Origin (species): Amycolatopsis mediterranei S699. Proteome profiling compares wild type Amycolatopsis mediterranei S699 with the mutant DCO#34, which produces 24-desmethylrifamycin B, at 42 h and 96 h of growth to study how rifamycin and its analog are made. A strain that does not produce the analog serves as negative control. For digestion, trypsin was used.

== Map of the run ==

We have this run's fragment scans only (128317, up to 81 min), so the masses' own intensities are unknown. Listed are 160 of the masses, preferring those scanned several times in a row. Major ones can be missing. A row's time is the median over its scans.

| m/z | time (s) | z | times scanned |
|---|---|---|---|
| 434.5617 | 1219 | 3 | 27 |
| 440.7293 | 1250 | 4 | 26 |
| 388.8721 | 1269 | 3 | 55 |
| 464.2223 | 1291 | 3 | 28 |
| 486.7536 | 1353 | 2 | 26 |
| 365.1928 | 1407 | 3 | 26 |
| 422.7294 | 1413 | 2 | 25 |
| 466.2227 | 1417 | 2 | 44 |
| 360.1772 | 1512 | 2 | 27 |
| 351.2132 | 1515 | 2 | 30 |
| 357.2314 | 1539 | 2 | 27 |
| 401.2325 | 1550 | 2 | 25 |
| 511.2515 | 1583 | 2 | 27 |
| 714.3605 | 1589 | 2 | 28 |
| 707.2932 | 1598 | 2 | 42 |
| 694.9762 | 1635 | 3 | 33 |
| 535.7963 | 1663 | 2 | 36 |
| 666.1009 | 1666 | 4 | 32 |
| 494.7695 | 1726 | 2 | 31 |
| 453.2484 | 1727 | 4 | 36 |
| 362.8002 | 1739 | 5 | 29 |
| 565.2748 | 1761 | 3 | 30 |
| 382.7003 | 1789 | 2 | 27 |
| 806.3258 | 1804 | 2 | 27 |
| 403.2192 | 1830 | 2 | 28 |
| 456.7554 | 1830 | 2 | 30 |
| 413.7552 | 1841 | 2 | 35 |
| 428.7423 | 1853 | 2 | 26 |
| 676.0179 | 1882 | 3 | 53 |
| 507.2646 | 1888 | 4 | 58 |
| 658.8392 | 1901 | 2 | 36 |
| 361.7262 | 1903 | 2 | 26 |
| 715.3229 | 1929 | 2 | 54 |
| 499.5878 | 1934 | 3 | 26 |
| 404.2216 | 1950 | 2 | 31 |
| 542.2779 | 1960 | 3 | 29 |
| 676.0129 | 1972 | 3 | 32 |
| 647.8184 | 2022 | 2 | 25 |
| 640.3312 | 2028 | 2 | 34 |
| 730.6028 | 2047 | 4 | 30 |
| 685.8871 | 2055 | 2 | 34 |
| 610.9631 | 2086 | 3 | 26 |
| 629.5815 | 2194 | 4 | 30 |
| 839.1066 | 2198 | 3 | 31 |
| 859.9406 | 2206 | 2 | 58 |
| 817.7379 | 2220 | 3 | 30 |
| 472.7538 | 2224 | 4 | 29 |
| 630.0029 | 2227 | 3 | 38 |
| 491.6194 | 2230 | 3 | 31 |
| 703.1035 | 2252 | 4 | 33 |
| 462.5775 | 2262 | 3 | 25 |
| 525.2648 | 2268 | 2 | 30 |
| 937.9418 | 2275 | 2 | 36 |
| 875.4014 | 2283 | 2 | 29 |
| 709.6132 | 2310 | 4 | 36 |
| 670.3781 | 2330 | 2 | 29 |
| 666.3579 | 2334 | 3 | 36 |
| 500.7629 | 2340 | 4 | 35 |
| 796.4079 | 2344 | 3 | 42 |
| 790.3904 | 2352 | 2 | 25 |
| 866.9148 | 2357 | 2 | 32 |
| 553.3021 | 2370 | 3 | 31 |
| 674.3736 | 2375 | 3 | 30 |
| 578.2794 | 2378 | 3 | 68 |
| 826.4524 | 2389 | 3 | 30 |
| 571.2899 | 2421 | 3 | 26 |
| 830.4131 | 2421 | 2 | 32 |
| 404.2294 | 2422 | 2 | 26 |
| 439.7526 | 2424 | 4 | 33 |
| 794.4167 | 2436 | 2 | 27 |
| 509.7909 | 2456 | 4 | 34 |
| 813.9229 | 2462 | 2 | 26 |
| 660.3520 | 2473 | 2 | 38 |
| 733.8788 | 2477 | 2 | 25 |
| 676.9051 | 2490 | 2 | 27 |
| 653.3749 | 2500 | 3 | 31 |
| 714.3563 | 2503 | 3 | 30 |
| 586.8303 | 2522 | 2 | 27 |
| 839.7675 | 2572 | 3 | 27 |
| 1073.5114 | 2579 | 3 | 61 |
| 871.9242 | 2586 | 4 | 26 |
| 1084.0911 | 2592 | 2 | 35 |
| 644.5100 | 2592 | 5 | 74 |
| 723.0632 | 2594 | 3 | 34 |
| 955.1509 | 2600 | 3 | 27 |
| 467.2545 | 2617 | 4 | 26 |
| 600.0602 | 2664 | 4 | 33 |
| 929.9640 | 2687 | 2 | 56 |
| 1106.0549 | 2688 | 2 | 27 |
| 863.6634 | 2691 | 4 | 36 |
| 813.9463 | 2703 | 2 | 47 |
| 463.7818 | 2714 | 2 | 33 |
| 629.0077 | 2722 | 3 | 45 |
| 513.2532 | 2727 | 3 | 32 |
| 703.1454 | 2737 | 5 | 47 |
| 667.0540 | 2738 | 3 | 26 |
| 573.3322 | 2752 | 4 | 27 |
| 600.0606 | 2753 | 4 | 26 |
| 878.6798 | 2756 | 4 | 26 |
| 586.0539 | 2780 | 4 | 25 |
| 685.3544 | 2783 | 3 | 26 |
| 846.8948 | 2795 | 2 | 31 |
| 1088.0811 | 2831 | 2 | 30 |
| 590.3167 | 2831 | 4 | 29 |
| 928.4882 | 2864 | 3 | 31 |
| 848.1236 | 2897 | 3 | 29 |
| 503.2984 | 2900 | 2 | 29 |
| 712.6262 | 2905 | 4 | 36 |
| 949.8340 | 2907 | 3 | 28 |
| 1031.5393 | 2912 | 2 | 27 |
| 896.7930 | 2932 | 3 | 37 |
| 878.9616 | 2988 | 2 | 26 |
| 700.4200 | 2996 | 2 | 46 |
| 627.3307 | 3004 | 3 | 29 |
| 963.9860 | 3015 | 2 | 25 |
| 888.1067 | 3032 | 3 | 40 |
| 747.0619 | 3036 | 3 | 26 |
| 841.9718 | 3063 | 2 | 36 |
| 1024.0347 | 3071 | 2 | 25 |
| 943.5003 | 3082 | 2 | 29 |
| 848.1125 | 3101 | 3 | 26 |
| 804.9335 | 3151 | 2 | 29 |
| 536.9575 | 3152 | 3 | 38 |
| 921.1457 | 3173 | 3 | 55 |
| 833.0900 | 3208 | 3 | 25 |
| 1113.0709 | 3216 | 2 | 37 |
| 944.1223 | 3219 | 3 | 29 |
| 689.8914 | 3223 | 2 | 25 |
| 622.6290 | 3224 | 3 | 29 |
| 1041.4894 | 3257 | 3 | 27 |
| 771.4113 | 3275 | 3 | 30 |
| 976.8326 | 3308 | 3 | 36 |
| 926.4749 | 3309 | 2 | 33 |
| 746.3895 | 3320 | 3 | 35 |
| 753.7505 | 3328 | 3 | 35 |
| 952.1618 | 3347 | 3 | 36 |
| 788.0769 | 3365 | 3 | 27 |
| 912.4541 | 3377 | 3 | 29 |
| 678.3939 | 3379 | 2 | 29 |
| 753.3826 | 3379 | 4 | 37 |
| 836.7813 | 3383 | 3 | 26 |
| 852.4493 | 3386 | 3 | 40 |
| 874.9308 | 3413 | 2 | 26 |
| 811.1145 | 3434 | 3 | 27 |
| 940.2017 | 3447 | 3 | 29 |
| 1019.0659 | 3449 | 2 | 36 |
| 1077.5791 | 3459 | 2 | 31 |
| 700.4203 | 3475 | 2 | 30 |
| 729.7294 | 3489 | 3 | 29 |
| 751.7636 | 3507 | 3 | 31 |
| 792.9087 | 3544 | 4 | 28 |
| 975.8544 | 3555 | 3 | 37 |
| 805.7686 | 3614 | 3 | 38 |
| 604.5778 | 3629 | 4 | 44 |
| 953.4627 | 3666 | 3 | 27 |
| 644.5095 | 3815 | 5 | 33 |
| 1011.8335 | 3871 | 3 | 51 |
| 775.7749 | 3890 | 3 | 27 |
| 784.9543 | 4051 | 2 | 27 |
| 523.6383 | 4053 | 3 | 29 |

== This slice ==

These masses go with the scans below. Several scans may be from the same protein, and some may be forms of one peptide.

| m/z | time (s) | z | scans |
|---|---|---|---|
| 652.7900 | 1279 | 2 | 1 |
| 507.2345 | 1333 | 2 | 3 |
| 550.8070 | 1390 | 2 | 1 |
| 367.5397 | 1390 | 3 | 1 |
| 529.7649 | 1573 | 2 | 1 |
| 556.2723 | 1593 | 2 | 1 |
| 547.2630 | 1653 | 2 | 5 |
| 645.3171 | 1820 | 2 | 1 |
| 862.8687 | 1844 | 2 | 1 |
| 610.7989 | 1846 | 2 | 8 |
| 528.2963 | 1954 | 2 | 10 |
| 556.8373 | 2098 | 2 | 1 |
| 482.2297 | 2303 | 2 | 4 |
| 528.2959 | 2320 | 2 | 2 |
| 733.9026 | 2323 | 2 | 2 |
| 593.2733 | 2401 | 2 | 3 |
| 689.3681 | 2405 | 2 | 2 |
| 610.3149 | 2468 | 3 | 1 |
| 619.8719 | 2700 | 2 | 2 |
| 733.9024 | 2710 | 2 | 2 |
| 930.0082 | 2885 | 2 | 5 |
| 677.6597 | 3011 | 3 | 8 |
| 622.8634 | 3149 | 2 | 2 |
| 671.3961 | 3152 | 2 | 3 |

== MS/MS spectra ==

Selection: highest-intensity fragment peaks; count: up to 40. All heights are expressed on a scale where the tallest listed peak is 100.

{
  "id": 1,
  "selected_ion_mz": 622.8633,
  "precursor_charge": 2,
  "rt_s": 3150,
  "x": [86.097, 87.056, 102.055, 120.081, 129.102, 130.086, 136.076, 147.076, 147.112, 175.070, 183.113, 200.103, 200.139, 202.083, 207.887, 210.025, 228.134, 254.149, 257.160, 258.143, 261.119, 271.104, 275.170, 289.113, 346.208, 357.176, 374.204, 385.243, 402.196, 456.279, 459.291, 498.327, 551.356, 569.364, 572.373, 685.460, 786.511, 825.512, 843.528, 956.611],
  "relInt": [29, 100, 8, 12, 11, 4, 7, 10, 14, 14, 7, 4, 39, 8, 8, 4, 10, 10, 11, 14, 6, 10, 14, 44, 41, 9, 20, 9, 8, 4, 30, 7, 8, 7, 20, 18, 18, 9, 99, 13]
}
Best match: SSNIGTLLLAQK, probability 0.99
Protein: Cell division protein FtsI (RAM_32100, A0A9R0UBM3)
Ion assignments: imm L/I = 86.10, imm N = 87.06, y1-18 = 129.10, y1-17 = 130.09, a2 = 147.08, y1 = 147.11, b2 = 175.07, int AQ = 200.10, int NI-28 = 200.14, int SN = 202.08, int NI = 228.13, y2-18 = 257.16, y2-17 = 258.14, a3 = 261.12, b3-18 = 271.10, y2 = 275.17, b3 = 289.11, y3 = 346.21, a4 = 374.20, y7-17(2+) = 385.24, b4 = 402.20, y4 = 459.29, y5 = 572.37, y6 = 685.46, y7 = 786.51, y8-18 = 825.51, y8 = 843.53, y9 = 956.61

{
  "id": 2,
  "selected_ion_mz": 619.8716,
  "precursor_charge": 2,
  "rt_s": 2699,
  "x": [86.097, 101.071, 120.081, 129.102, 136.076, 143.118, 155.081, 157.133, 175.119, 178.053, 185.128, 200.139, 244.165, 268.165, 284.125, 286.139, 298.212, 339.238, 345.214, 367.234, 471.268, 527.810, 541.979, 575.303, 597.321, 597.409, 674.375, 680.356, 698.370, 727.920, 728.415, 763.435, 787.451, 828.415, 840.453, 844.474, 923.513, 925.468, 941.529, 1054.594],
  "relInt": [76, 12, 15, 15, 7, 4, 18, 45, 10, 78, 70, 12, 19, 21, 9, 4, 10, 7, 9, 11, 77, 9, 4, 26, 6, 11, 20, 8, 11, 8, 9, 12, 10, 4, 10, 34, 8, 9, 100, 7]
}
Best match: ALLPGLVTETPK, probability 0.99
Protein: peptidyl-tRNA hydrolase (RAM_39700, A0A9R0P4V7)
Ion assignments: imm L/I = 86.10, y1-18 = 129.10, int PG = 155.08, a2 = 157.13, b2 = 185.13, y2 = 244.17, int LPG = 268.17, b3 = 298.21, y3 = 345.21, int PGLV = 367.23, y9(2+) = 471.27, y10(2+) = 527.81, y5 = 575.30, int PGLVTE = 597.32, y6 = 674.38, y7 = 787.45, y8 = 844.47, y9-18 = 923.51, y9 = 941.53

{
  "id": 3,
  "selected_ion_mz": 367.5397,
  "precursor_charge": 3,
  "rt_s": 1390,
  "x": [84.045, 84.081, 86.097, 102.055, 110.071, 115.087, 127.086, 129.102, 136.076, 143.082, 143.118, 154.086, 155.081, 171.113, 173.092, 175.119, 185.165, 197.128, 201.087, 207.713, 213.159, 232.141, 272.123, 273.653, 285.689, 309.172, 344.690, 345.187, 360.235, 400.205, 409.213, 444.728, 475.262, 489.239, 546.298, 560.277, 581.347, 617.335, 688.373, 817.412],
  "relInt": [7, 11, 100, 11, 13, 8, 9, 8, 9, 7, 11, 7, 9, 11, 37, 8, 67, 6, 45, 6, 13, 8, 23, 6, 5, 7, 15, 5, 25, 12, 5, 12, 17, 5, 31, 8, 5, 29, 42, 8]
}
Best match: LVAEAAADGRK, probability 0.99
Protein: 1-aminocyclopropane-1-carboxylate deaminase (RAM_02115, A0A9R0NQR8)
Ion assignments: imm E-18 = 84.05, imm K-17 = 84.08, imm L/I = 86.10, imm E = 102.06, int AA-28 = 115.09, y1-18 = 129.10, int AA = 143.08, int VA-28 = 143.12, int VA = 171.11, int AE-28 = 173.09, a2 = 185.17, int AE = 201.09, b2 = 213.16, int AEA = 272.12, y5(2+) = 273.65, y6(2+) = 309.17, y7(2+) = 344.69, y3 = 360.24, y8-18(2+) = 400.21, y8(2+) = 409.21, y9(2+) = 444.73, y4 = 475.26, y5 = 546.30, y6 = 617.34, y7 = 688.37, y8 = 817.41

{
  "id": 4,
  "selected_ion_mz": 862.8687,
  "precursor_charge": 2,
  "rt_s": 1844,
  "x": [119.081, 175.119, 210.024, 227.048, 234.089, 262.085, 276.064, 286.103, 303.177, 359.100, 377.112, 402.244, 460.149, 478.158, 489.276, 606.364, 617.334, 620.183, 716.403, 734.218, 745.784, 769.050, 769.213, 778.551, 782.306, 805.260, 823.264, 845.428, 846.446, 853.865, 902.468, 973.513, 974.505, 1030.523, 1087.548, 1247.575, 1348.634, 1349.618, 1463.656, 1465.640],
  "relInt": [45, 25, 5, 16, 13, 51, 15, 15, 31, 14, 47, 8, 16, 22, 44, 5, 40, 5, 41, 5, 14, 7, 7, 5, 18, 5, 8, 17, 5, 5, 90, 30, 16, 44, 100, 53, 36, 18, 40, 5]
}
Best match: TC(cam)DTC(cam)GGAGEVQSVQR, probability 0.99
Protein: Chaperone protein DnaJ (dnaJ, A0A9R0P2Y4)
Ion assignments: y1 = 175.12, a2 = 234.09, b2 = 262.09, int C(cam)D = 276.06, y2 = 303.18, b3-18 = 359.10, b3 = 377.11, y3 = 402.24, b4-18 = 460.15, b4 = 478.16, y4 = 489.28, y5 = 617.33, b5-18 = 620.18, y6 = 716.40, b7-18 = 734.22, b8-18 = 805.26, b8 = 823.26, precursor-18(2+) = 853.87, y8 = 902.47, y9 = 973.51, y10 = 1030.52, y11 = 1087.55, y12 = 1247.58, y13 = 1348.63, y14 = 1463.66

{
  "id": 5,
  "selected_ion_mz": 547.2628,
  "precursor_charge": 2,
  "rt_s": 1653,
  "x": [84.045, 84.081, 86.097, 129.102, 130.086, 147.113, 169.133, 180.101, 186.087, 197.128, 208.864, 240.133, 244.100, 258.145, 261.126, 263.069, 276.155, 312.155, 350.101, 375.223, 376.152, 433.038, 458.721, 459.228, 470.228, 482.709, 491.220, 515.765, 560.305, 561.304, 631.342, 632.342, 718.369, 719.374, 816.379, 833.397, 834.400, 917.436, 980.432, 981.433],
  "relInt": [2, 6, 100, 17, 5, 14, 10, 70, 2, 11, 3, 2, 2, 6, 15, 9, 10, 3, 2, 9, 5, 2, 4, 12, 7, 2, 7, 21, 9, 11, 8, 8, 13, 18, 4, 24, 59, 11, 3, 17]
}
Best match: IM(ox)DSAGQVEK, probability 0.99
Protein: Large ribosomal subunit protein bL31B (rpmE2, A0A9R0UA83)
Ion assignments: imm E-18 = 84.05, imm K-17 = 84.08, imm L/I = 86.10, y1-18 = 129.10, y1-17 = 130.09, y1 = 147.11, int GQ = 186.09, b2-64 = 197.13, y2-18 = 258.15, b2 = 261.13, int M(ox)D = 263.07, y2 = 276.16, b3-64 = 312.16, int M(ox)DS = 350.10, y3 = 375.22, b3 = 376.15, y5 = 560.31, y6 = 631.34, y7 = 718.37, y8-17 = 816.38, y8 = 833.40, y9 = 980.43

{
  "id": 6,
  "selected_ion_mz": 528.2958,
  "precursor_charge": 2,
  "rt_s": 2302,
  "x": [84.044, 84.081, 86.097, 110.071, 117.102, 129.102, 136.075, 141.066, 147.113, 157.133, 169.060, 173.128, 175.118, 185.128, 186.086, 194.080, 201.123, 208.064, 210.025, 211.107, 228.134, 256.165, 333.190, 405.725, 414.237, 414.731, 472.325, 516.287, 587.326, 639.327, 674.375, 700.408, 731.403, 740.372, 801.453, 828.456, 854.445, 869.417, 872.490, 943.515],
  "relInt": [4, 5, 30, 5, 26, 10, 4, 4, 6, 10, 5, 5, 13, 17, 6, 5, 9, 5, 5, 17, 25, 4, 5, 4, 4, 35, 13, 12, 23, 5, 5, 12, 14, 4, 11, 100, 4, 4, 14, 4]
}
Best match: VQPGSDALIR, probability 0.99
Protein: Chaperone protein DnaJ (dnaJ, A0A9R0P2Y4)
Ion assignments: imm Q-17 = 84.04, imm L/I = 86.10, y1 = 175.12, b2-17 = 211.11, b2 = 228.13, y8-18(2+) = 405.73, y8(2+) = 414.73, y4 = 472.33, y6 = 674.38, y7 = 731.40, y8 = 828.46
Probable second peptide in the scan: LAATLAGQGVR, charge 2, m/z 528.81; its peaks: b2 = 185.13, b3 = 256.17, y5 = 516.29, y6 = 587.33, y7 = 700.41, y8 = 801.45, y9 = 872.49

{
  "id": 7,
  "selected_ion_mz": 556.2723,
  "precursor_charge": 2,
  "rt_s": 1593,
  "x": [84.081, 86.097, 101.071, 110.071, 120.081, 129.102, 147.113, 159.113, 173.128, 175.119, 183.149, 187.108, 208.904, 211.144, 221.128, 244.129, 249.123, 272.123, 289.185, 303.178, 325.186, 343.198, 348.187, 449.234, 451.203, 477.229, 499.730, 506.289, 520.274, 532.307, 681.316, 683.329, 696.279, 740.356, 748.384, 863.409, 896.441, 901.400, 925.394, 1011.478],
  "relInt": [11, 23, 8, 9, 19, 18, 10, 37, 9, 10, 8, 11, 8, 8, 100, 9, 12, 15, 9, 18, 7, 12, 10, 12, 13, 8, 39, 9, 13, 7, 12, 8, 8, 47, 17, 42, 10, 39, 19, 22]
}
Best match: VDGVGYATSGGK with an M+1 precursor, probability 0.90
Protein: ABC transporter substrate-binding protein (RAM_04365, A0A9R0NRM1)
Ion assignments: imm K-17 = 84.08, y1-18 = 129.10, y1 = 147.11, a2 = 187.11, a3 = 244.13, b3 = 272.12, y4 = 348.19, y5 = 449.23, y6 = 520.27, y7 = 683.33, y8 = 740.36, y10 = 896.44, y11 = 1011.48
Probable second peptide in the scan: TFDSETAAAAK, charge 2, m/z 556.27; its peaks: b2 = 249.12, y3 = 289.19, y6 = 532.31, y8 = 748.38, y9 = 863.41

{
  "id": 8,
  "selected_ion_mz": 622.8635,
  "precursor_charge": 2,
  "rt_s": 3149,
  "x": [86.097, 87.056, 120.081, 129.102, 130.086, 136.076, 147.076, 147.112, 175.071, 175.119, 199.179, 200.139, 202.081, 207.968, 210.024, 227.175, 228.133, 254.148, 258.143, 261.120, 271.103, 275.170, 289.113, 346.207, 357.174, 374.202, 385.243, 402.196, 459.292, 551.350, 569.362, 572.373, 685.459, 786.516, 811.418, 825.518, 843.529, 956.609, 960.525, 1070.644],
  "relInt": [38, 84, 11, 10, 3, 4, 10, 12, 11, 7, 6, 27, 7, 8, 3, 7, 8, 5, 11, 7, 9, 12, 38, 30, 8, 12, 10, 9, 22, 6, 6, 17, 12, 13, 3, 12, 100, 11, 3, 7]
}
The same precursor as scan 1 and at about the same time. The peaks in common include scan 1's y1, y2, y3, y4, y5, y6, y8 and y9.
Best match: SSNIGTLLLAQK, probability 0.99
Protein: Cell division protein FtsI (RAM_32100, A0A9R0UBM3)
Ion assignments: imm L/I = 86.10, imm N = 87.06, y1-18 = 129.10, y1-17 = 130.09, a2 = 147.08, y1 = 147.11, b2 = 175.07, int LL-28 = 199.18, int NI-28 = 200.14, int SN = 202.08, int LL = 227.18, int NI = 228.13, y2-17 = 258.14, a3 = 261.12, b3-18 = 271.10, y2 = 275.17, b3 = 289.11, y3 = 346.21, a4 = 374.20, y7-17(2+) = 385.24, b4 = 402.20, y4 = 459.29, y5 = 572.37, y6 = 685.46, y8-18 = 825.52, y8 = 843.53, y9 = 956.61, y10 = 1070.64

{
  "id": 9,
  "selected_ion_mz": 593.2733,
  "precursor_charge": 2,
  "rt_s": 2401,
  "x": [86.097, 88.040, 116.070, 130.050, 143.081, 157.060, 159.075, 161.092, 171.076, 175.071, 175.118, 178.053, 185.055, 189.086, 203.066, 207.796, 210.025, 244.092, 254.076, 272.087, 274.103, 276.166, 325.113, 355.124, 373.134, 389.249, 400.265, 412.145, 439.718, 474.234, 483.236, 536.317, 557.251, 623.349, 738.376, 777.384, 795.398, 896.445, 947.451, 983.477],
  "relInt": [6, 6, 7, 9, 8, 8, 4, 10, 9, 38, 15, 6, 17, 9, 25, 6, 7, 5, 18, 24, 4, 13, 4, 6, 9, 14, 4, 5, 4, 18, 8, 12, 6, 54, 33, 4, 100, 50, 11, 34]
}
Best match: DSSTGDSFLTR, probability 0.99
Protein: Large ribosomal subunit protein bL31B (rpmE2, A0A9R0UA83)
Ion assignments: imm L/I = 86.10, a1 = 88.04, int TG = 159.08, int ST-28 = 161.09, int ST-18 = 171.08, a2 = 175.07, y1 = 175.12, b2-18 = 185.06, int ST = 189.09, b2 = 203.07, b3-18 = 272.09, int TGD = 274.10, y2 = 276.17, b4-18 = 373.13, y3 = 389.25, y8-18(2+) = 439.72, y9-18(2+) = 483.24, y4 = 536.32, y5 = 623.35, y6 = 738.38, y7-18 = 777.38, y7 = 795.40, y8 = 896.45, y9 = 983.48

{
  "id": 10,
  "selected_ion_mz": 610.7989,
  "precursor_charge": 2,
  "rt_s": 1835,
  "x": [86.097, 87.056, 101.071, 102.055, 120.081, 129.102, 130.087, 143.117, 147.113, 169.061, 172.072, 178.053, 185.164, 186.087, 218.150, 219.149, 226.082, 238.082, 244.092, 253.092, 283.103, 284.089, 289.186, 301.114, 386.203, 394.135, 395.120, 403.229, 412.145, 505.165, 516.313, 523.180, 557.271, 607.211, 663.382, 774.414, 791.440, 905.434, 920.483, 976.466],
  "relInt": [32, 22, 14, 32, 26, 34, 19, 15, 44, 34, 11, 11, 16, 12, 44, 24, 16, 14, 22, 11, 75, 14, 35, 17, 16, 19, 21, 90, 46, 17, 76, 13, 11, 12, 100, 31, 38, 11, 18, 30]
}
Best match: none found

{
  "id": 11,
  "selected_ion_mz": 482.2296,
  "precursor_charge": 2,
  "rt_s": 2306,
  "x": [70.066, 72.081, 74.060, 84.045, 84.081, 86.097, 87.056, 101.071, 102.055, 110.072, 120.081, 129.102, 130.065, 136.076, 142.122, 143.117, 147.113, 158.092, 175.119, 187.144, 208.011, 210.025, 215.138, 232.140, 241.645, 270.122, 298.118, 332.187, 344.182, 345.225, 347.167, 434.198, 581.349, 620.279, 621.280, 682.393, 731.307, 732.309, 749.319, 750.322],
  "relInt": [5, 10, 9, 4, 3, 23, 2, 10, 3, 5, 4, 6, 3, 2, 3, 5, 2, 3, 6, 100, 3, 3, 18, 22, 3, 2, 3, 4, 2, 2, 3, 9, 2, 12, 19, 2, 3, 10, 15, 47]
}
Best match: TIEWSDGR, probability 0.99
Protein: Large ribosomal subunit protein bL31B (rpmE2, A0A9R0UA83)
Ion assignments: a1 = 74.06, imm E-18 = 84.05, imm L/I = 86.10, imm E = 102.06, y1-17 = 158.09, y1 = 175.12, a2 = 187.14, b2 = 215.14, y2 = 232.14, b3 = 344.18, y3 = 347.17, y4 = 434.20, y5 = 620.28, y6-18 = 731.31, y6 = 749.32

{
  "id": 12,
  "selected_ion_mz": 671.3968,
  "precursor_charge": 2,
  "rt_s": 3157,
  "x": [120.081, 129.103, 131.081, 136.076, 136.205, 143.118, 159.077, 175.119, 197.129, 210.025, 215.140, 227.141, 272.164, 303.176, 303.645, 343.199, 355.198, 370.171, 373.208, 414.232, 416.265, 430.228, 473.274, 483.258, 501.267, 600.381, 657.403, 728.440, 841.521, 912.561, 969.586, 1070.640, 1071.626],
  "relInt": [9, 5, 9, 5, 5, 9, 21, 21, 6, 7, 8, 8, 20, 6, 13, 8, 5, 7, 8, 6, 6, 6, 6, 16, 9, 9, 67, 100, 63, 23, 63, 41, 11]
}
Best match: SALTGAIAGALLGAR, probability 0.99
Protein: Probable ADP-ribosylglycohydrolase (RAM_47895, A0A9R0UGX2)
Ion assignments: a2 = 131.08, b2 = 159.08, y1 = 175.12, int LT-18 = 197.13, int LT = 215.14, b3 = 272.16, y3 = 303.18, int ALTG = 343.20, b4-18 = 355.20, b4 = 373.21, y4 = 416.27, b5 = 430.23, a6 = 473.27, b6-18 = 483.26, b6 = 501.27, y6 = 600.38, y7 = 657.40, y8 = 728.44, y9 = 841.52, y10 = 912.56, y11 = 969.59, y12 = 1070.64

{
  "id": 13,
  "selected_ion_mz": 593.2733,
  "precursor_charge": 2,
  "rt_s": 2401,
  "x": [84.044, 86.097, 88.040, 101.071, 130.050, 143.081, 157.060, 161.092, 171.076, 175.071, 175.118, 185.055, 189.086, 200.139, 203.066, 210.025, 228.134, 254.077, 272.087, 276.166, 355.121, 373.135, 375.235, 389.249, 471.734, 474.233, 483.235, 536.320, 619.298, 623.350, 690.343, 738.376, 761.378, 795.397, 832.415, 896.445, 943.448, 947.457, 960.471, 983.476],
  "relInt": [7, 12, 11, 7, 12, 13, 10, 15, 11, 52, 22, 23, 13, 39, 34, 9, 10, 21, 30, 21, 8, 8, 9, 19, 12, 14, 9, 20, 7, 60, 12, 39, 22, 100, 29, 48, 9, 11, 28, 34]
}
Same precursor as scan 9 and at about the same time. Shared peaks include that scan's y2, y3, y4, y5, y6, y7, y8 and y9.
Best match: DSSTGDSFLTR, probability 0.99
Protein: Large ribosomal subunit protein bL31B (rpmE2, A0A9R0UA83)
Ion assignments: imm L/I = 86.10, a1 = 88.04, int ST-28 = 161.09, int ST-18 = 171.08, a2 = 175.07, y1 = 175.12, b2-18 = 185.06, int ST = 189.09, b2 = 203.07, b3-18 = 272.09, y2 = 276.17, b4-18 = 373.14, y3 = 389.25, y9-18(2+) = 483.24, y4 = 536.32, y5 = 623.35, y6 = 738.38, y7 = 795.40, y8 = 896.45, y9 = 983.48

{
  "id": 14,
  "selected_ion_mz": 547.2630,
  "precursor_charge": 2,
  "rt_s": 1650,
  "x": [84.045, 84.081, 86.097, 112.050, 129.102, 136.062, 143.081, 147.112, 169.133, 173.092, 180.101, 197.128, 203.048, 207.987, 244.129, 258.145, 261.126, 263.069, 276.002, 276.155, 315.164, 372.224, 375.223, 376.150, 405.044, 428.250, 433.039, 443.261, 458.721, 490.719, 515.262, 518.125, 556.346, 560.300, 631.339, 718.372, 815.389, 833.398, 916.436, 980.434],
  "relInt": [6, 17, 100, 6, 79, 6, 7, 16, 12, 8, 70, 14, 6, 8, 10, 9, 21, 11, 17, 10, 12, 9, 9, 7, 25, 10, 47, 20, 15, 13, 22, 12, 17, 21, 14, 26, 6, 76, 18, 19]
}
The same precursor as scan 5 and at about the same time. The peaks in common include that scan's y1, y2, y3, y5, y6, y7, y8 and y9.
Best match: IM(ox)DSAGQVEK, probability 0.99
Protein: Large ribosomal subunit protein bL31B (rpmE2, A0A9R0UA83)
Ion assignments: imm E-18 = 84.05, imm K-17 = 84.08, imm L/I = 86.10, y1-18 = 129.10, y1 = 147.11, b2-64 = 197.13, y2-18 = 258.15, b2 = 261.13, int M(ox)D = 263.07, y2 = 276.16, y3 = 375.22, b3 = 376.15, y9-64(2+) = 458.72, y9(2+) = 490.72, precursor-64(2+) = 515.26, y5 = 560.30, y6 = 631.34, y7 = 718.37, y8-18 = 815.39, y8 = 833.40, y9-64 = 916.44, y9 = 980.43

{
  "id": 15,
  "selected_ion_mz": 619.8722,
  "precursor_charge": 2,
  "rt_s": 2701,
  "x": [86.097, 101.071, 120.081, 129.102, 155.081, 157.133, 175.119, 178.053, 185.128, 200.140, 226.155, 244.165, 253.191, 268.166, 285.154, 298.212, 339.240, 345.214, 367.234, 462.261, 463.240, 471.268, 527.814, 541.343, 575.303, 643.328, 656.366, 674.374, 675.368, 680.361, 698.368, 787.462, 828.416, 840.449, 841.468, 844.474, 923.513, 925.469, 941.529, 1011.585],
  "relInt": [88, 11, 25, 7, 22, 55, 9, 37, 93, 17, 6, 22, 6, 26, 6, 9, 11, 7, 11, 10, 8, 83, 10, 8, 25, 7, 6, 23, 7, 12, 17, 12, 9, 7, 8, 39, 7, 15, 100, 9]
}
The same precursor as scan 2 and at about the same time. Recurring here: scan 2's y3, y5, y6, y7, y8, y9, y9(2+) and y10(2+).
Best match: ALLPGLVTETPK, probability 0.99
Protein: peptidyl-tRNA hydrolase (RAM_39700, A0A9R0P4V7)
Ion assignments: imm L/I = 86.10, y1-18 = 129.10, int PG = 155.08, a2 = 157.13, b2 = 185.13, y2-18 = 226.16, y2 = 244.17, int LPG = 268.17, b3 = 298.21, y3 = 345.21, int PGLV = 367.23, y9-18(2+) = 462.26, y9(2+) = 471.27, y10(2+) = 527.81, y5 = 575.30, y6-18 = 656.37, y6 = 674.37, y7 = 787.46, y8 = 844.47, y9-18 = 923.51, y9 = 941.53

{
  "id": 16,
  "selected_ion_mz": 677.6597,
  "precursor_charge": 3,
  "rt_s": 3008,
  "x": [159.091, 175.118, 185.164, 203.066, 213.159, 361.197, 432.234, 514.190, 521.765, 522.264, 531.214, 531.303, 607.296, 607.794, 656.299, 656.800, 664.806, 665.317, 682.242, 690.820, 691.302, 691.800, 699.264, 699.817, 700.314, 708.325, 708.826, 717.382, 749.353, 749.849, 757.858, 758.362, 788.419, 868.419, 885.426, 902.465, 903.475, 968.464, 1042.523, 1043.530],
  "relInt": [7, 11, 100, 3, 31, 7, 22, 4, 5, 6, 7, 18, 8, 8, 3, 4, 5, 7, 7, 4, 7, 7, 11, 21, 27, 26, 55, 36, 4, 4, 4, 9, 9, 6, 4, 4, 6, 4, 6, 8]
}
Best match: none found

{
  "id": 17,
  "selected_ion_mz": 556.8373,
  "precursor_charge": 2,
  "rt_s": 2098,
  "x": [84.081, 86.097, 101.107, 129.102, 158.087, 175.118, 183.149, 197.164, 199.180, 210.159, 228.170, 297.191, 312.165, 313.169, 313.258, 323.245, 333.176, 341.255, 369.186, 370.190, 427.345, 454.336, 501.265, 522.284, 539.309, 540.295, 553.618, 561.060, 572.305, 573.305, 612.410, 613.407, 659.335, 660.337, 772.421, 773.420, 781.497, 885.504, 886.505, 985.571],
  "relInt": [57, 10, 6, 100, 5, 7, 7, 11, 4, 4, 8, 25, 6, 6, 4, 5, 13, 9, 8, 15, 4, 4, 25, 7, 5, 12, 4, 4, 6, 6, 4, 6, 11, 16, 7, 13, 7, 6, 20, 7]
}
Best match: KGPWRLVTR, probability 0.45
Protein: Ribonuclease BN (RAM_13110, A0A9R0NUZ1), if the peptide is right
Ion assignments: imm K-17 = 84.08, imm L/I = 86.10, a1 = 101.11, y1 = 175.12

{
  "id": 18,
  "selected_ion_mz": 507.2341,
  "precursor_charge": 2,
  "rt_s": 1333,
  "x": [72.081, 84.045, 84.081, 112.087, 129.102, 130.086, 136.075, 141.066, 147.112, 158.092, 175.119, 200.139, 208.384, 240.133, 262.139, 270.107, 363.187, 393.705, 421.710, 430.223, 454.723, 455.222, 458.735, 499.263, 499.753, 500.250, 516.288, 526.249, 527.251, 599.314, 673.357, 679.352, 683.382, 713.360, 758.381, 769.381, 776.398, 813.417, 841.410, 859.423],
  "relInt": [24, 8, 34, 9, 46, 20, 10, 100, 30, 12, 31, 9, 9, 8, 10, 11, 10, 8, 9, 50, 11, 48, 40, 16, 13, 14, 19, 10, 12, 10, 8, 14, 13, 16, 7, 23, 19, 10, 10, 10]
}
Best match: none found

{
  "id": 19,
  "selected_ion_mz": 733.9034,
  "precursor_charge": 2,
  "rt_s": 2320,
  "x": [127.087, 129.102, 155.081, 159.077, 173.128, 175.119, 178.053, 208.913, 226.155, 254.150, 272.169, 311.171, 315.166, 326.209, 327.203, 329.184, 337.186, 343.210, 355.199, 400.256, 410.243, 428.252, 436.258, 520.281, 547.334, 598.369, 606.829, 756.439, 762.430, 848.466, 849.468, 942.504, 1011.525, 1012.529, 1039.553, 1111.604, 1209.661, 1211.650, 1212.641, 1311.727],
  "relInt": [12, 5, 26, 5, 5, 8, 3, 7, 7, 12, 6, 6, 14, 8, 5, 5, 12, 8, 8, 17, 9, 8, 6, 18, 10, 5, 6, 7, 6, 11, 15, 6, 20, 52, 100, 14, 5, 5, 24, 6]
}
Best match: TGVGLPGESAGVVPAR, probability 0.99
Protein: Cell division protein FtsI (RAM_32100, A0A9R0UBM3)
Ion assignments: b2 = 159.08, y1 = 175.12, b4 = 315.17, int GVGL = 327.20, y3 = 343.21, a5 = 400.26, b5-18 = 410.24, b5 = 428.25, y11(2+) = 520.28, y6 = 598.37, y8 = 756.44, y10 = 942.50, y11 = 1039.55, y13 = 1209.66
Probable second peptide in the scan: GPVTVYSVDKFPR, charge 2, m/z 732.90; its peaks: b2 = 155.08, b3 = 254.15, b4 = 355.20, y4 = 547.33, y7 = 848.47, y8 = 1011.53, y10 = 1211.65

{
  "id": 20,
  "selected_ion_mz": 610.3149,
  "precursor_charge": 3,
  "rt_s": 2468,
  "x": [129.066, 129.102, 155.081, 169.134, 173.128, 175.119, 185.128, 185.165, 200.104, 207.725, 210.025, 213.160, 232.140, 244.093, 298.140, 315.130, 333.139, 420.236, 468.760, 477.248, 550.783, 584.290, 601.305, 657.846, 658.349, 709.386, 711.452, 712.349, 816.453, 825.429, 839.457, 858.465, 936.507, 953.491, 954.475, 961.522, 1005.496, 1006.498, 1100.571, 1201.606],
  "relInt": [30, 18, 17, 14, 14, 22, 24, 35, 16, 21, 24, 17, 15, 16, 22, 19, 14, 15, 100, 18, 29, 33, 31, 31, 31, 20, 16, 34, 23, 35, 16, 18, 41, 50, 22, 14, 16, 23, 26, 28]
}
Best match: AGADTVITFGALQTNHGR, probability 0.99
Protein: 1-aminocyclopropane-1-carboxylate deaminase (RAM_02115, A0A9R0NQR8)
Ion assignments: b2 = 129.07, y1 = 175.12, int AL = 185.13, int VI-28 = 185.17, b3 = 200.10, int VI = 213.16, y2 = 232.14, int GAD = 244.09, b4 = 315.13, y9(2+) = 477.25, y10(2+) = 550.78, y5 = 584.29, y11(2+) = 601.31, y12(2+) = 657.85, y12(2+) iso1 = 658.35, y6 = 712.35, y7 = 825.43, y9 = 953.49, y11 = 1201.61

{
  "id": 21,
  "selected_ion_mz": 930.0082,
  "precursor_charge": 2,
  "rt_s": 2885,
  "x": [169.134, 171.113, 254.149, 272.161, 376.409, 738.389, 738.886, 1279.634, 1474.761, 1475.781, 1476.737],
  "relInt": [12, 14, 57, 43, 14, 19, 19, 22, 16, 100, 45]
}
Best match: VATIPVGGSNDLGALGYVR, probability 0.60
Protein: 1-aminocyclopropane-1-carboxylate deaminase (RAM_02115, A0A9R0NQR8), if the peptide is right
Ion assignments: b2 = 171.11, b3-18 = 254.15, b3 = 272.16, y15 = 1474.76

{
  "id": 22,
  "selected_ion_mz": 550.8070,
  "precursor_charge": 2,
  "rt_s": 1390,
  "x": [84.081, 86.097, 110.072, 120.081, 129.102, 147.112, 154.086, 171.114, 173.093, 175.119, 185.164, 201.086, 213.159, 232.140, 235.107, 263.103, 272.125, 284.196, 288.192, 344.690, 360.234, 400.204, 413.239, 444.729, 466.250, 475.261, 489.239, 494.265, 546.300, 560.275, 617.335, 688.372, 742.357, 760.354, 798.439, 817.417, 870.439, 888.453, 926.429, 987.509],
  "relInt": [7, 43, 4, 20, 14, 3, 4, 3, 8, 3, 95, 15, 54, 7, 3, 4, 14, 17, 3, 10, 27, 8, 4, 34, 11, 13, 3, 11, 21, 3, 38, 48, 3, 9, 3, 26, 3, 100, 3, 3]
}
Same neutral mass as scan 3, at another charge and at about the same time. The peaks in common include scan 3's y3, y4, y5, y6, y7, y7(2+), y8 and y9(2+).
Best match: LVAEAAADGRK, probability 0.99
Protein: 1-aminocyclopropane-1-carboxylate deaminase (RAM_02115, A0A9R0NQR8)
Ion assignments: imm K-17 = 84.08, imm L/I = 86.10, y1-18 = 129.10, y1 = 147.11, int VA = 171.11, int AE-28 = 173.09, a2 = 185.16, int AE = 201.09, b2 = 213.16, int AEA = 272.13, b3 = 284.20, y7(2+) = 344.69, y3 = 360.23, y8-18(2+) = 400.20, b4 = 413.24, y9(2+) = 444.73, y4 = 475.26, y10(2+) = 494.27, y5 = 546.30, y6 = 617.34, y7 = 688.37, y8 = 817.42, y9-18 = 870.44, y9 = 888.45

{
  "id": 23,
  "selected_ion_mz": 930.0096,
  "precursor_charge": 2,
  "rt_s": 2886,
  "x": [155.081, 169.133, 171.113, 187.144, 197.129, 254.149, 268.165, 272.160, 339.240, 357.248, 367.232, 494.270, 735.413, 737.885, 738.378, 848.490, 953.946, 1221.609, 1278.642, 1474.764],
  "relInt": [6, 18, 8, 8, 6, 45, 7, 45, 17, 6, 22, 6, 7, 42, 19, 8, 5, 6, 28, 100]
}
Best match: VATIPVGGSNDLGALGYVR, probability 0.90
Protein: 1-aminocyclopropane-1-carboxylate deaminase (RAM_02115, A0A9R0NQR8)
Ion assignments: int PV-28 = 169.13, b2 = 171.11, int PV = 197.13, b3-18 = 254.15, b3 = 272.16, b4-18 = 367.23, y4 = 494.27, y7 = 735.41, y15(2+) = 737.89, y8 = 848.49, y12 = 1221.61, y13 = 1278.64, y15 = 1474.76

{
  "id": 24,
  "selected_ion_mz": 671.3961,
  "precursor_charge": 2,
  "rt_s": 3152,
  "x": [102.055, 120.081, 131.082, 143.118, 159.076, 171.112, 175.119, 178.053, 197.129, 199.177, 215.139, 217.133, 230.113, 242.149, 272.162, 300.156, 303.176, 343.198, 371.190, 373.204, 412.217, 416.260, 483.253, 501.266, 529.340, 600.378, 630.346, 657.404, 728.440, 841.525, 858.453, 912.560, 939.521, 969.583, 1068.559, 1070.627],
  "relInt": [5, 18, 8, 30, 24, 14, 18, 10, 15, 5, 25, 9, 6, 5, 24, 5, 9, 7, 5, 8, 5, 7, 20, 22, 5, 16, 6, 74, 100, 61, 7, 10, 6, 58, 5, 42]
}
The same precursor as scan 12 and at about the same time. The peaks in common include that scan's y4, y6, y7, y8, y9, y10, y11 and y12.
Best match: SALTGAIAGALLGAR, probability 0.99
Protein: Probable ADP-ribosylglycohydrolase (RAM_47895, A0A9R0UGX2)
Ion assignments: a2 = 131.08, int LG-28 = 143.12, b2 = 159.08, int LG = 171.11, y1 = 175.12, int LT-18 = 197.13, int LT = 215.14, int TGA = 230.11, int GAI = 242.15, b3 = 272.16, y3 = 303.18, int ALTG = 343.20, b4 = 373.20, b5-18 = 412.22, y4 = 416.26, b6-18 = 483.25, b6 = 501.27, y5 = 529.34, y6 = 600.38, y7 = 657.40, y8 = 728.44, y9 = 841.53, y10 = 912.56, y11 = 969.58, y12 = 1070.63

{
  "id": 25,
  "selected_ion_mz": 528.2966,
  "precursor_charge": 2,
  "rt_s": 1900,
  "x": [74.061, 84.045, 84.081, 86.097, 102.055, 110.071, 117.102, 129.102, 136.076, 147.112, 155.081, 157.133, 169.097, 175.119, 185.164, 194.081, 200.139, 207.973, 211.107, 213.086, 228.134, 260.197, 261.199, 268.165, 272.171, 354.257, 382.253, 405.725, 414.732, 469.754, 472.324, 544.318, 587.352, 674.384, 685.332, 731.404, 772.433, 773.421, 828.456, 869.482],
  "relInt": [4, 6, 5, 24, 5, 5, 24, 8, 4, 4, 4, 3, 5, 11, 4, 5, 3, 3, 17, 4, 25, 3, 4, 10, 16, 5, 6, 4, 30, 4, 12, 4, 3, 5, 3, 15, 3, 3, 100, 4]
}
The same precursor as scan 6, but 7 min earlier. Recurring here: that scan's b2, y1, y4, y6, y7, y8 and y8(2+).
Best match: VQPGSDALIR, probability 0.99
Protein: Chaperone protein DnaJ (dnaJ, A0A9R0P2Y4)
Ion assignments: imm Q-17 = 84.05, imm L/I = 86.10, int PG = 155.08, y1 = 175.12, a2 = 200.14, b2-17 = 211.11, b2 = 228.13, y8-18(2+) = 405.73, y8(2+) = 414.73, y9-18(2+) = 469.75, y4 = 472.32, y5 = 587.35, y6 = 674.38, y7 = 731.40, y8 = 828.46

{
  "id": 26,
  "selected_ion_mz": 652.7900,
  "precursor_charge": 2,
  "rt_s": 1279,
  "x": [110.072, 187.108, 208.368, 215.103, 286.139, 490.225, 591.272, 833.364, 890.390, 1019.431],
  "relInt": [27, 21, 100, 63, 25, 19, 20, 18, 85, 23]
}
Best match: VDAEGNQTGEER, probability 0.99
Protein: Probable ADP-ribosylglycohydrolase (RAM_47895, A0A9R0UGX2)
Ion assignments: a2 = 187.11, b2 = 215.10, b3 = 286.14, y4 = 490.23, y5 = 591.27, y7 = 833.36, y8 = 890.39, y9 = 1019.43

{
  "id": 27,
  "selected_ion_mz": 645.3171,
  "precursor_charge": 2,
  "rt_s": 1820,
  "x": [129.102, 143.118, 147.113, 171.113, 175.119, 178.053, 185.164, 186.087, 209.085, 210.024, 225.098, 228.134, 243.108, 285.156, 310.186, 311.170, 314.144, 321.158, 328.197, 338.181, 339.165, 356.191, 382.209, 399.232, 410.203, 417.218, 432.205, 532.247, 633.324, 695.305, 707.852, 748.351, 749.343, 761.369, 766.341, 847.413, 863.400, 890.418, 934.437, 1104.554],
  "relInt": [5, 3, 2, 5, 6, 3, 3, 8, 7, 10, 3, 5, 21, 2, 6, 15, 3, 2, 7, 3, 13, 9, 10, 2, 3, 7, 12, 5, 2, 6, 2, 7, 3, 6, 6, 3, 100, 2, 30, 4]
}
Best match: ANGLAPAYDNAGR, probability 0.99
Protein: Probable ADP-ribosylglycohydrolase (RAM_47895, A0A9R0UGX2)
Ion assignments: int GL-28 = 143.12, int GL = 171.11, y1 = 175.12, b2 = 186.09, b3-18 = 225.10, b3 = 243.11, int NGL = 285.16, a4 = 328.20, b4-18 = 338.18, b4-17 = 339.17, b4 = 356.19, b5-17 = 410.20, y4 = 417.22, y8(2+) = 432.21, y5 = 532.25, y6 = 695.31, y7 = 766.34, y8 = 863.40, y9 = 934.44, y11 = 1104.55

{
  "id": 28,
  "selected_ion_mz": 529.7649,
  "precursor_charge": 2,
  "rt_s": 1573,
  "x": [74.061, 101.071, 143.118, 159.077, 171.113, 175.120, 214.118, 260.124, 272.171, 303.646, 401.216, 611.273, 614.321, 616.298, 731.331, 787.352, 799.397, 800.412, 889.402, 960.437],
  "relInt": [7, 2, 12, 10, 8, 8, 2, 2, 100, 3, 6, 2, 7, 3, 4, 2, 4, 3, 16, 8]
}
Best match: TGTGQQVDPR, probability 0.99
Protein: Cell division protein FtsI (RAM_32100, A0A9R0UBM3)
Ion assignments: a1 = 74.06, imm Q = 101.07, b2 = 159.08, y1 = 175.12, b3 = 260.12, y2 = 272.17, y5 = 614.32, b8 = 787.35, y7 = 799.40

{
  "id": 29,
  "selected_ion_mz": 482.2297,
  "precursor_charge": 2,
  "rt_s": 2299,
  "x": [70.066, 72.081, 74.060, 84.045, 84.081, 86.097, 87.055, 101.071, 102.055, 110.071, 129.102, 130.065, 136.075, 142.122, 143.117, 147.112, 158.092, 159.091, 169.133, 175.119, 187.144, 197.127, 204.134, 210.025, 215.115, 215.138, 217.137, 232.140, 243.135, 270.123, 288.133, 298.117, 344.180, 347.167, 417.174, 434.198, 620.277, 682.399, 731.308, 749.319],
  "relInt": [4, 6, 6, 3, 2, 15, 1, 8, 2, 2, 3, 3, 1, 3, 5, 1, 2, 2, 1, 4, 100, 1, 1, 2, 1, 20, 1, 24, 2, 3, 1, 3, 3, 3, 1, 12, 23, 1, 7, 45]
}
Same precursor as scan 11 and at about the same time. The peaks in common include that scan's b2, b3, y1, y2, y3, y4, y5 and y6.
Best match: TIEWSDGR, probability 0.99
Protein: Large ribosomal subunit protein bL31B (rpmE2, A0A9R0UA83)
Ion assignments: a1 = 74.06, imm E-18 = 84.05, imm L/I = 86.10, imm E = 102.06, y1-17 = 158.09, imm W = 159.09, y1 = 175.12, a2 = 187.14, b2-18 = 197.13, y2-17 = 215.12, b2 = 215.14, y2 = 232.14, int IE = 243.14, b3 = 344.18, y3 = 347.17, y4-17 = 417.17, y4 = 434.20, y5 = 620.28, y6-18 = 731.31, y6 = 749.32

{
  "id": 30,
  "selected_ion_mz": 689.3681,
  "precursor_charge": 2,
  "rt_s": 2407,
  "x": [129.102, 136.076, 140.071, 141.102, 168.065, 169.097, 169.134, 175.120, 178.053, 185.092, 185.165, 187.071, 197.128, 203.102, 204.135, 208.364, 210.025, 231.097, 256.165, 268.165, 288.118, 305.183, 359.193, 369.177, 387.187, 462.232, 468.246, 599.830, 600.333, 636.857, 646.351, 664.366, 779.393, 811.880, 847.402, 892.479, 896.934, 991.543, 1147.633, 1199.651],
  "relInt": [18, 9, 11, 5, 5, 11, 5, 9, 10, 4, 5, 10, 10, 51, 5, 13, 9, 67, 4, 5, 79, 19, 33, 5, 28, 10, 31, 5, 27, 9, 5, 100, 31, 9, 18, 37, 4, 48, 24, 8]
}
Best match: TEGVVLDPVYTGK, probability 0.99
Protein: 1-aminocyclopropane-1-carboxylate deaminase (RAM_02115, A0A9R0NQR8)
Ion assignments: y1-18 = 129.10, imm Y = 136.08, int PV-28 = 169.13, int EG = 187.07, int PV = 197.13, a2 = 203.10, y2 = 204.14, b2 = 231.10, int GVV = 256.17, b3 = 288.12, y3 = 305.18, a4 = 359.19, b4-18 = 369.18, b4 = 387.19, y4 = 468.25, y6-18 = 646.35, y6 = 664.37, y7 = 779.39, y8 = 892.48, y9 = 991.54, y11 = 1147.63

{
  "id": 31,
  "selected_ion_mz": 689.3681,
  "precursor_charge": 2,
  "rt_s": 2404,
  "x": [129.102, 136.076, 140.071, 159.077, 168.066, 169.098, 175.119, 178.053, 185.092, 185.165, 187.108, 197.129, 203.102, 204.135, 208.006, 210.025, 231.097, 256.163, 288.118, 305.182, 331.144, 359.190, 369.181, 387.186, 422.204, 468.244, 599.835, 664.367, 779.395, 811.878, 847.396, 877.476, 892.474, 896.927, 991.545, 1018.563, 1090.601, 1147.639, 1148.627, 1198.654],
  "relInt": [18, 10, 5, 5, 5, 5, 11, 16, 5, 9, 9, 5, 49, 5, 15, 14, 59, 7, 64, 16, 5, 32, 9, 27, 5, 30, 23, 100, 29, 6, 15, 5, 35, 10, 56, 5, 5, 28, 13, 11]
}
Same precursor as scan 30 and at about the same time. Recurring here: that scan's y2, y3, y4, y6, y7, y8, y9 and y11.
Best match: TEGVVLDPVYTGK, probability 0.99
Protein: 1-aminocyclopropane-1-carboxylate deaminase (RAM_02115, A0A9R0NQR8)
Ion assignments: y1-18 = 129.10, imm Y = 136.08, int TG = 159.08, y2-17 = 187.11, int PV = 197.13, a2 = 203.10, y2 = 204.14, b2 = 231.10, int GVV = 256.16, b3 = 288.12, y3 = 305.18, a4 = 359.19, b4-18 = 369.18, b4 = 387.19, y4 = 468.24, y6 = 664.37, y7 = 779.40, y8 = 892.47, y9 = 991.55, y10 = 1090.60, y11 = 1147.64

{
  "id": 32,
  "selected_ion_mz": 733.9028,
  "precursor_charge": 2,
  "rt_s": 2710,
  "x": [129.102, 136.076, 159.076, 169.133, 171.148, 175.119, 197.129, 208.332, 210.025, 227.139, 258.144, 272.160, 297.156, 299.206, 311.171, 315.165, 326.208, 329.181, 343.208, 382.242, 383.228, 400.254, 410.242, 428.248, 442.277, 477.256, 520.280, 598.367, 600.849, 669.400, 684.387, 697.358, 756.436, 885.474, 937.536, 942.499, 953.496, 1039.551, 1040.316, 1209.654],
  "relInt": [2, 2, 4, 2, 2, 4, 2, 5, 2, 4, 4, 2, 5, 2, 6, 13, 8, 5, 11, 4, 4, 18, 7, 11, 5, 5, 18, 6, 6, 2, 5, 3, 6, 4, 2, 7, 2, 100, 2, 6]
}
Same precursor as scan 19, but 7 min later. The peaks in common include scan 19's y1, y3, y6, y8, y10, y11, y11(2+) and y13.
Best match: TGVGLPGESAGVVPAR, probability 0.99
Protein: Cell division protein FtsI (RAM_32100, A0A9R0UBM3)
Ion assignments: b2 = 159.08, int VP-28 = 169.13, y1 = 175.12, int VP = 197.13, b3 = 258.14, b4-18 = 297.16, b4 = 315.17, y3 = 343.21, a5 = 400.25, b5-18 = 410.24, b5 = 428.25, y4 = 442.28, y11(2+) = 520.28, y6 = 598.37, y7 = 669.40, y8 = 756.44, y9 = 885.47, y10 = 942.50, y11 = 1039.55, y13 = 1209.65

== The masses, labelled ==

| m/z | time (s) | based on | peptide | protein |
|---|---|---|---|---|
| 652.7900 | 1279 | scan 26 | VDAEGNQTGEER | Probable ADP-ribosylglycohydrolase (A0A9R0UGX2) |
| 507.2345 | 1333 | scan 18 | unassigned | - |
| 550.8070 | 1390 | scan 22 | LVAEAAADGRK | 1-aminocyclopropane-1-carboxylate deaminase (A0A9R0NQR8) |
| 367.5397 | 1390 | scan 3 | LVAEAAADGRK | 1-aminocyclopropane-1-carboxylate deaminase (A0A9R0NQR8) |
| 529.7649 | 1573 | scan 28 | TGTGQQVDPR | Cell division protein FtsI (A0A9R0UBM3) |
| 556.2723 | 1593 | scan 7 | VDGVGYATSGGK with an M+1 precursor | ABC transporter substrate-binding protein (A0A9R0NRM1) |
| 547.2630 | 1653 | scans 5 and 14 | IM(ox)DSAGQVEK | rpmE2 |
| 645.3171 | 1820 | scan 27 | ANGLAPAYDNAGR | Probable ADP-ribosylglycohydrolase (A0A9R0UGX2) |
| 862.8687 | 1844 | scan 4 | TC(cam)DTC(cam)GGAGEVQSVQR | dnaJ |
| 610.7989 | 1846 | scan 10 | unassigned | - |
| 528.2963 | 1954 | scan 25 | VQPGSDALIR | dnaJ |
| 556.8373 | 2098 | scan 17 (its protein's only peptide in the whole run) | KGPWRLVTR (only a guess) | Ribonuclease BN (A0A9R0NUZ1), if the peptide is right (rests on one peptide) |
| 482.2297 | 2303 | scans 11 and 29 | TIEWSDGR | rpmE2 |
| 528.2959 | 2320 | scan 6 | VQPGSDALIR | dnaJ |
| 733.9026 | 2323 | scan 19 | TGVGLPGESAGVVPAR | Cell division protein FtsI (A0A9R0UBM3) |
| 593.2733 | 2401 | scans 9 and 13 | DSSTGDSFLTR | rpmE2 |
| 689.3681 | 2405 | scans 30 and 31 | TEGVVLDPVYTGK | 1-aminocyclopropane-1-carboxylate deaminase (A0A9R0NQR8) |
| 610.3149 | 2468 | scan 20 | AGADTVITFGALQTNHGR | 1-aminocyclopropane-1-carboxylate deaminase (A0A9R0NQR8) |
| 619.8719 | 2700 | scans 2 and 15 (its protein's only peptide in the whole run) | ALLPGLVTETPK | peptidyl-tRNA hydrolase (A0A9R0P4V7) (rests on one peptide) |
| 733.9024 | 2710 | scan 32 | TGVGLPGESAGVVPAR | Cell division protein FtsI (A0A9R0UBM3) |
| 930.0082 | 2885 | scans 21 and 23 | VATIPVGGSNDLGALGYVR | 1-aminocyclopropane-1-carboxylate deaminase (A0A9R0NQR8) |
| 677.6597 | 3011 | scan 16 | unassigned | - |
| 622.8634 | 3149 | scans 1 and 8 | SSNIGTLLLAQK | Cell division protein FtsI (A0A9R0UBM3) |
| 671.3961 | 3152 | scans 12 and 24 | SALTGAIAGALLGAR | Probable ADP-ribosylglycohydrolase (A0A9R0UGX2) |

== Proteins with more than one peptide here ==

- Scans 1, 8, 19, 28 and 32: 3 peptides of Cell division protein FtsI (RAM_32100, A0A9R0UBM3). These scans cover residues 405-416, 435-450 and 556-565 of its 641 residues.
- Scans 3, 20, 22, 23, 30 and 31: 4 peptides of 1-aminocyclopropane-1-carboxylate deaminase (RAM_02115, A0A9R0NQR8). These scans cover residues 73-90, 150-179 and 288-300 of its 342 residues. Scan 21 may belong here too.
- Scans 4, 6 and 25: 2 peptides of Chaperone protein DnaJ (dnaJ, A0A9R0P2Y4). These scans cover residues 116-125 and 165-180 of its 389 residues.
- Scans 5, 9, 11, 13, 14 and 29: 3 peptides of Large ribosomal subunit protein bL31B (rpmE2, A0A9R0UA83). These scans cover residues 16-26, 34-41 and 64-73 of its 84 residues.
- Scans 12, 24, 26 and 27: 3 peptides of Probable ADP-ribosylglycohydrolase (RAM_47895, A0A9R0UGX2). These scans cover residues 127-138, 352-364 and 682-696 of its 747 residues.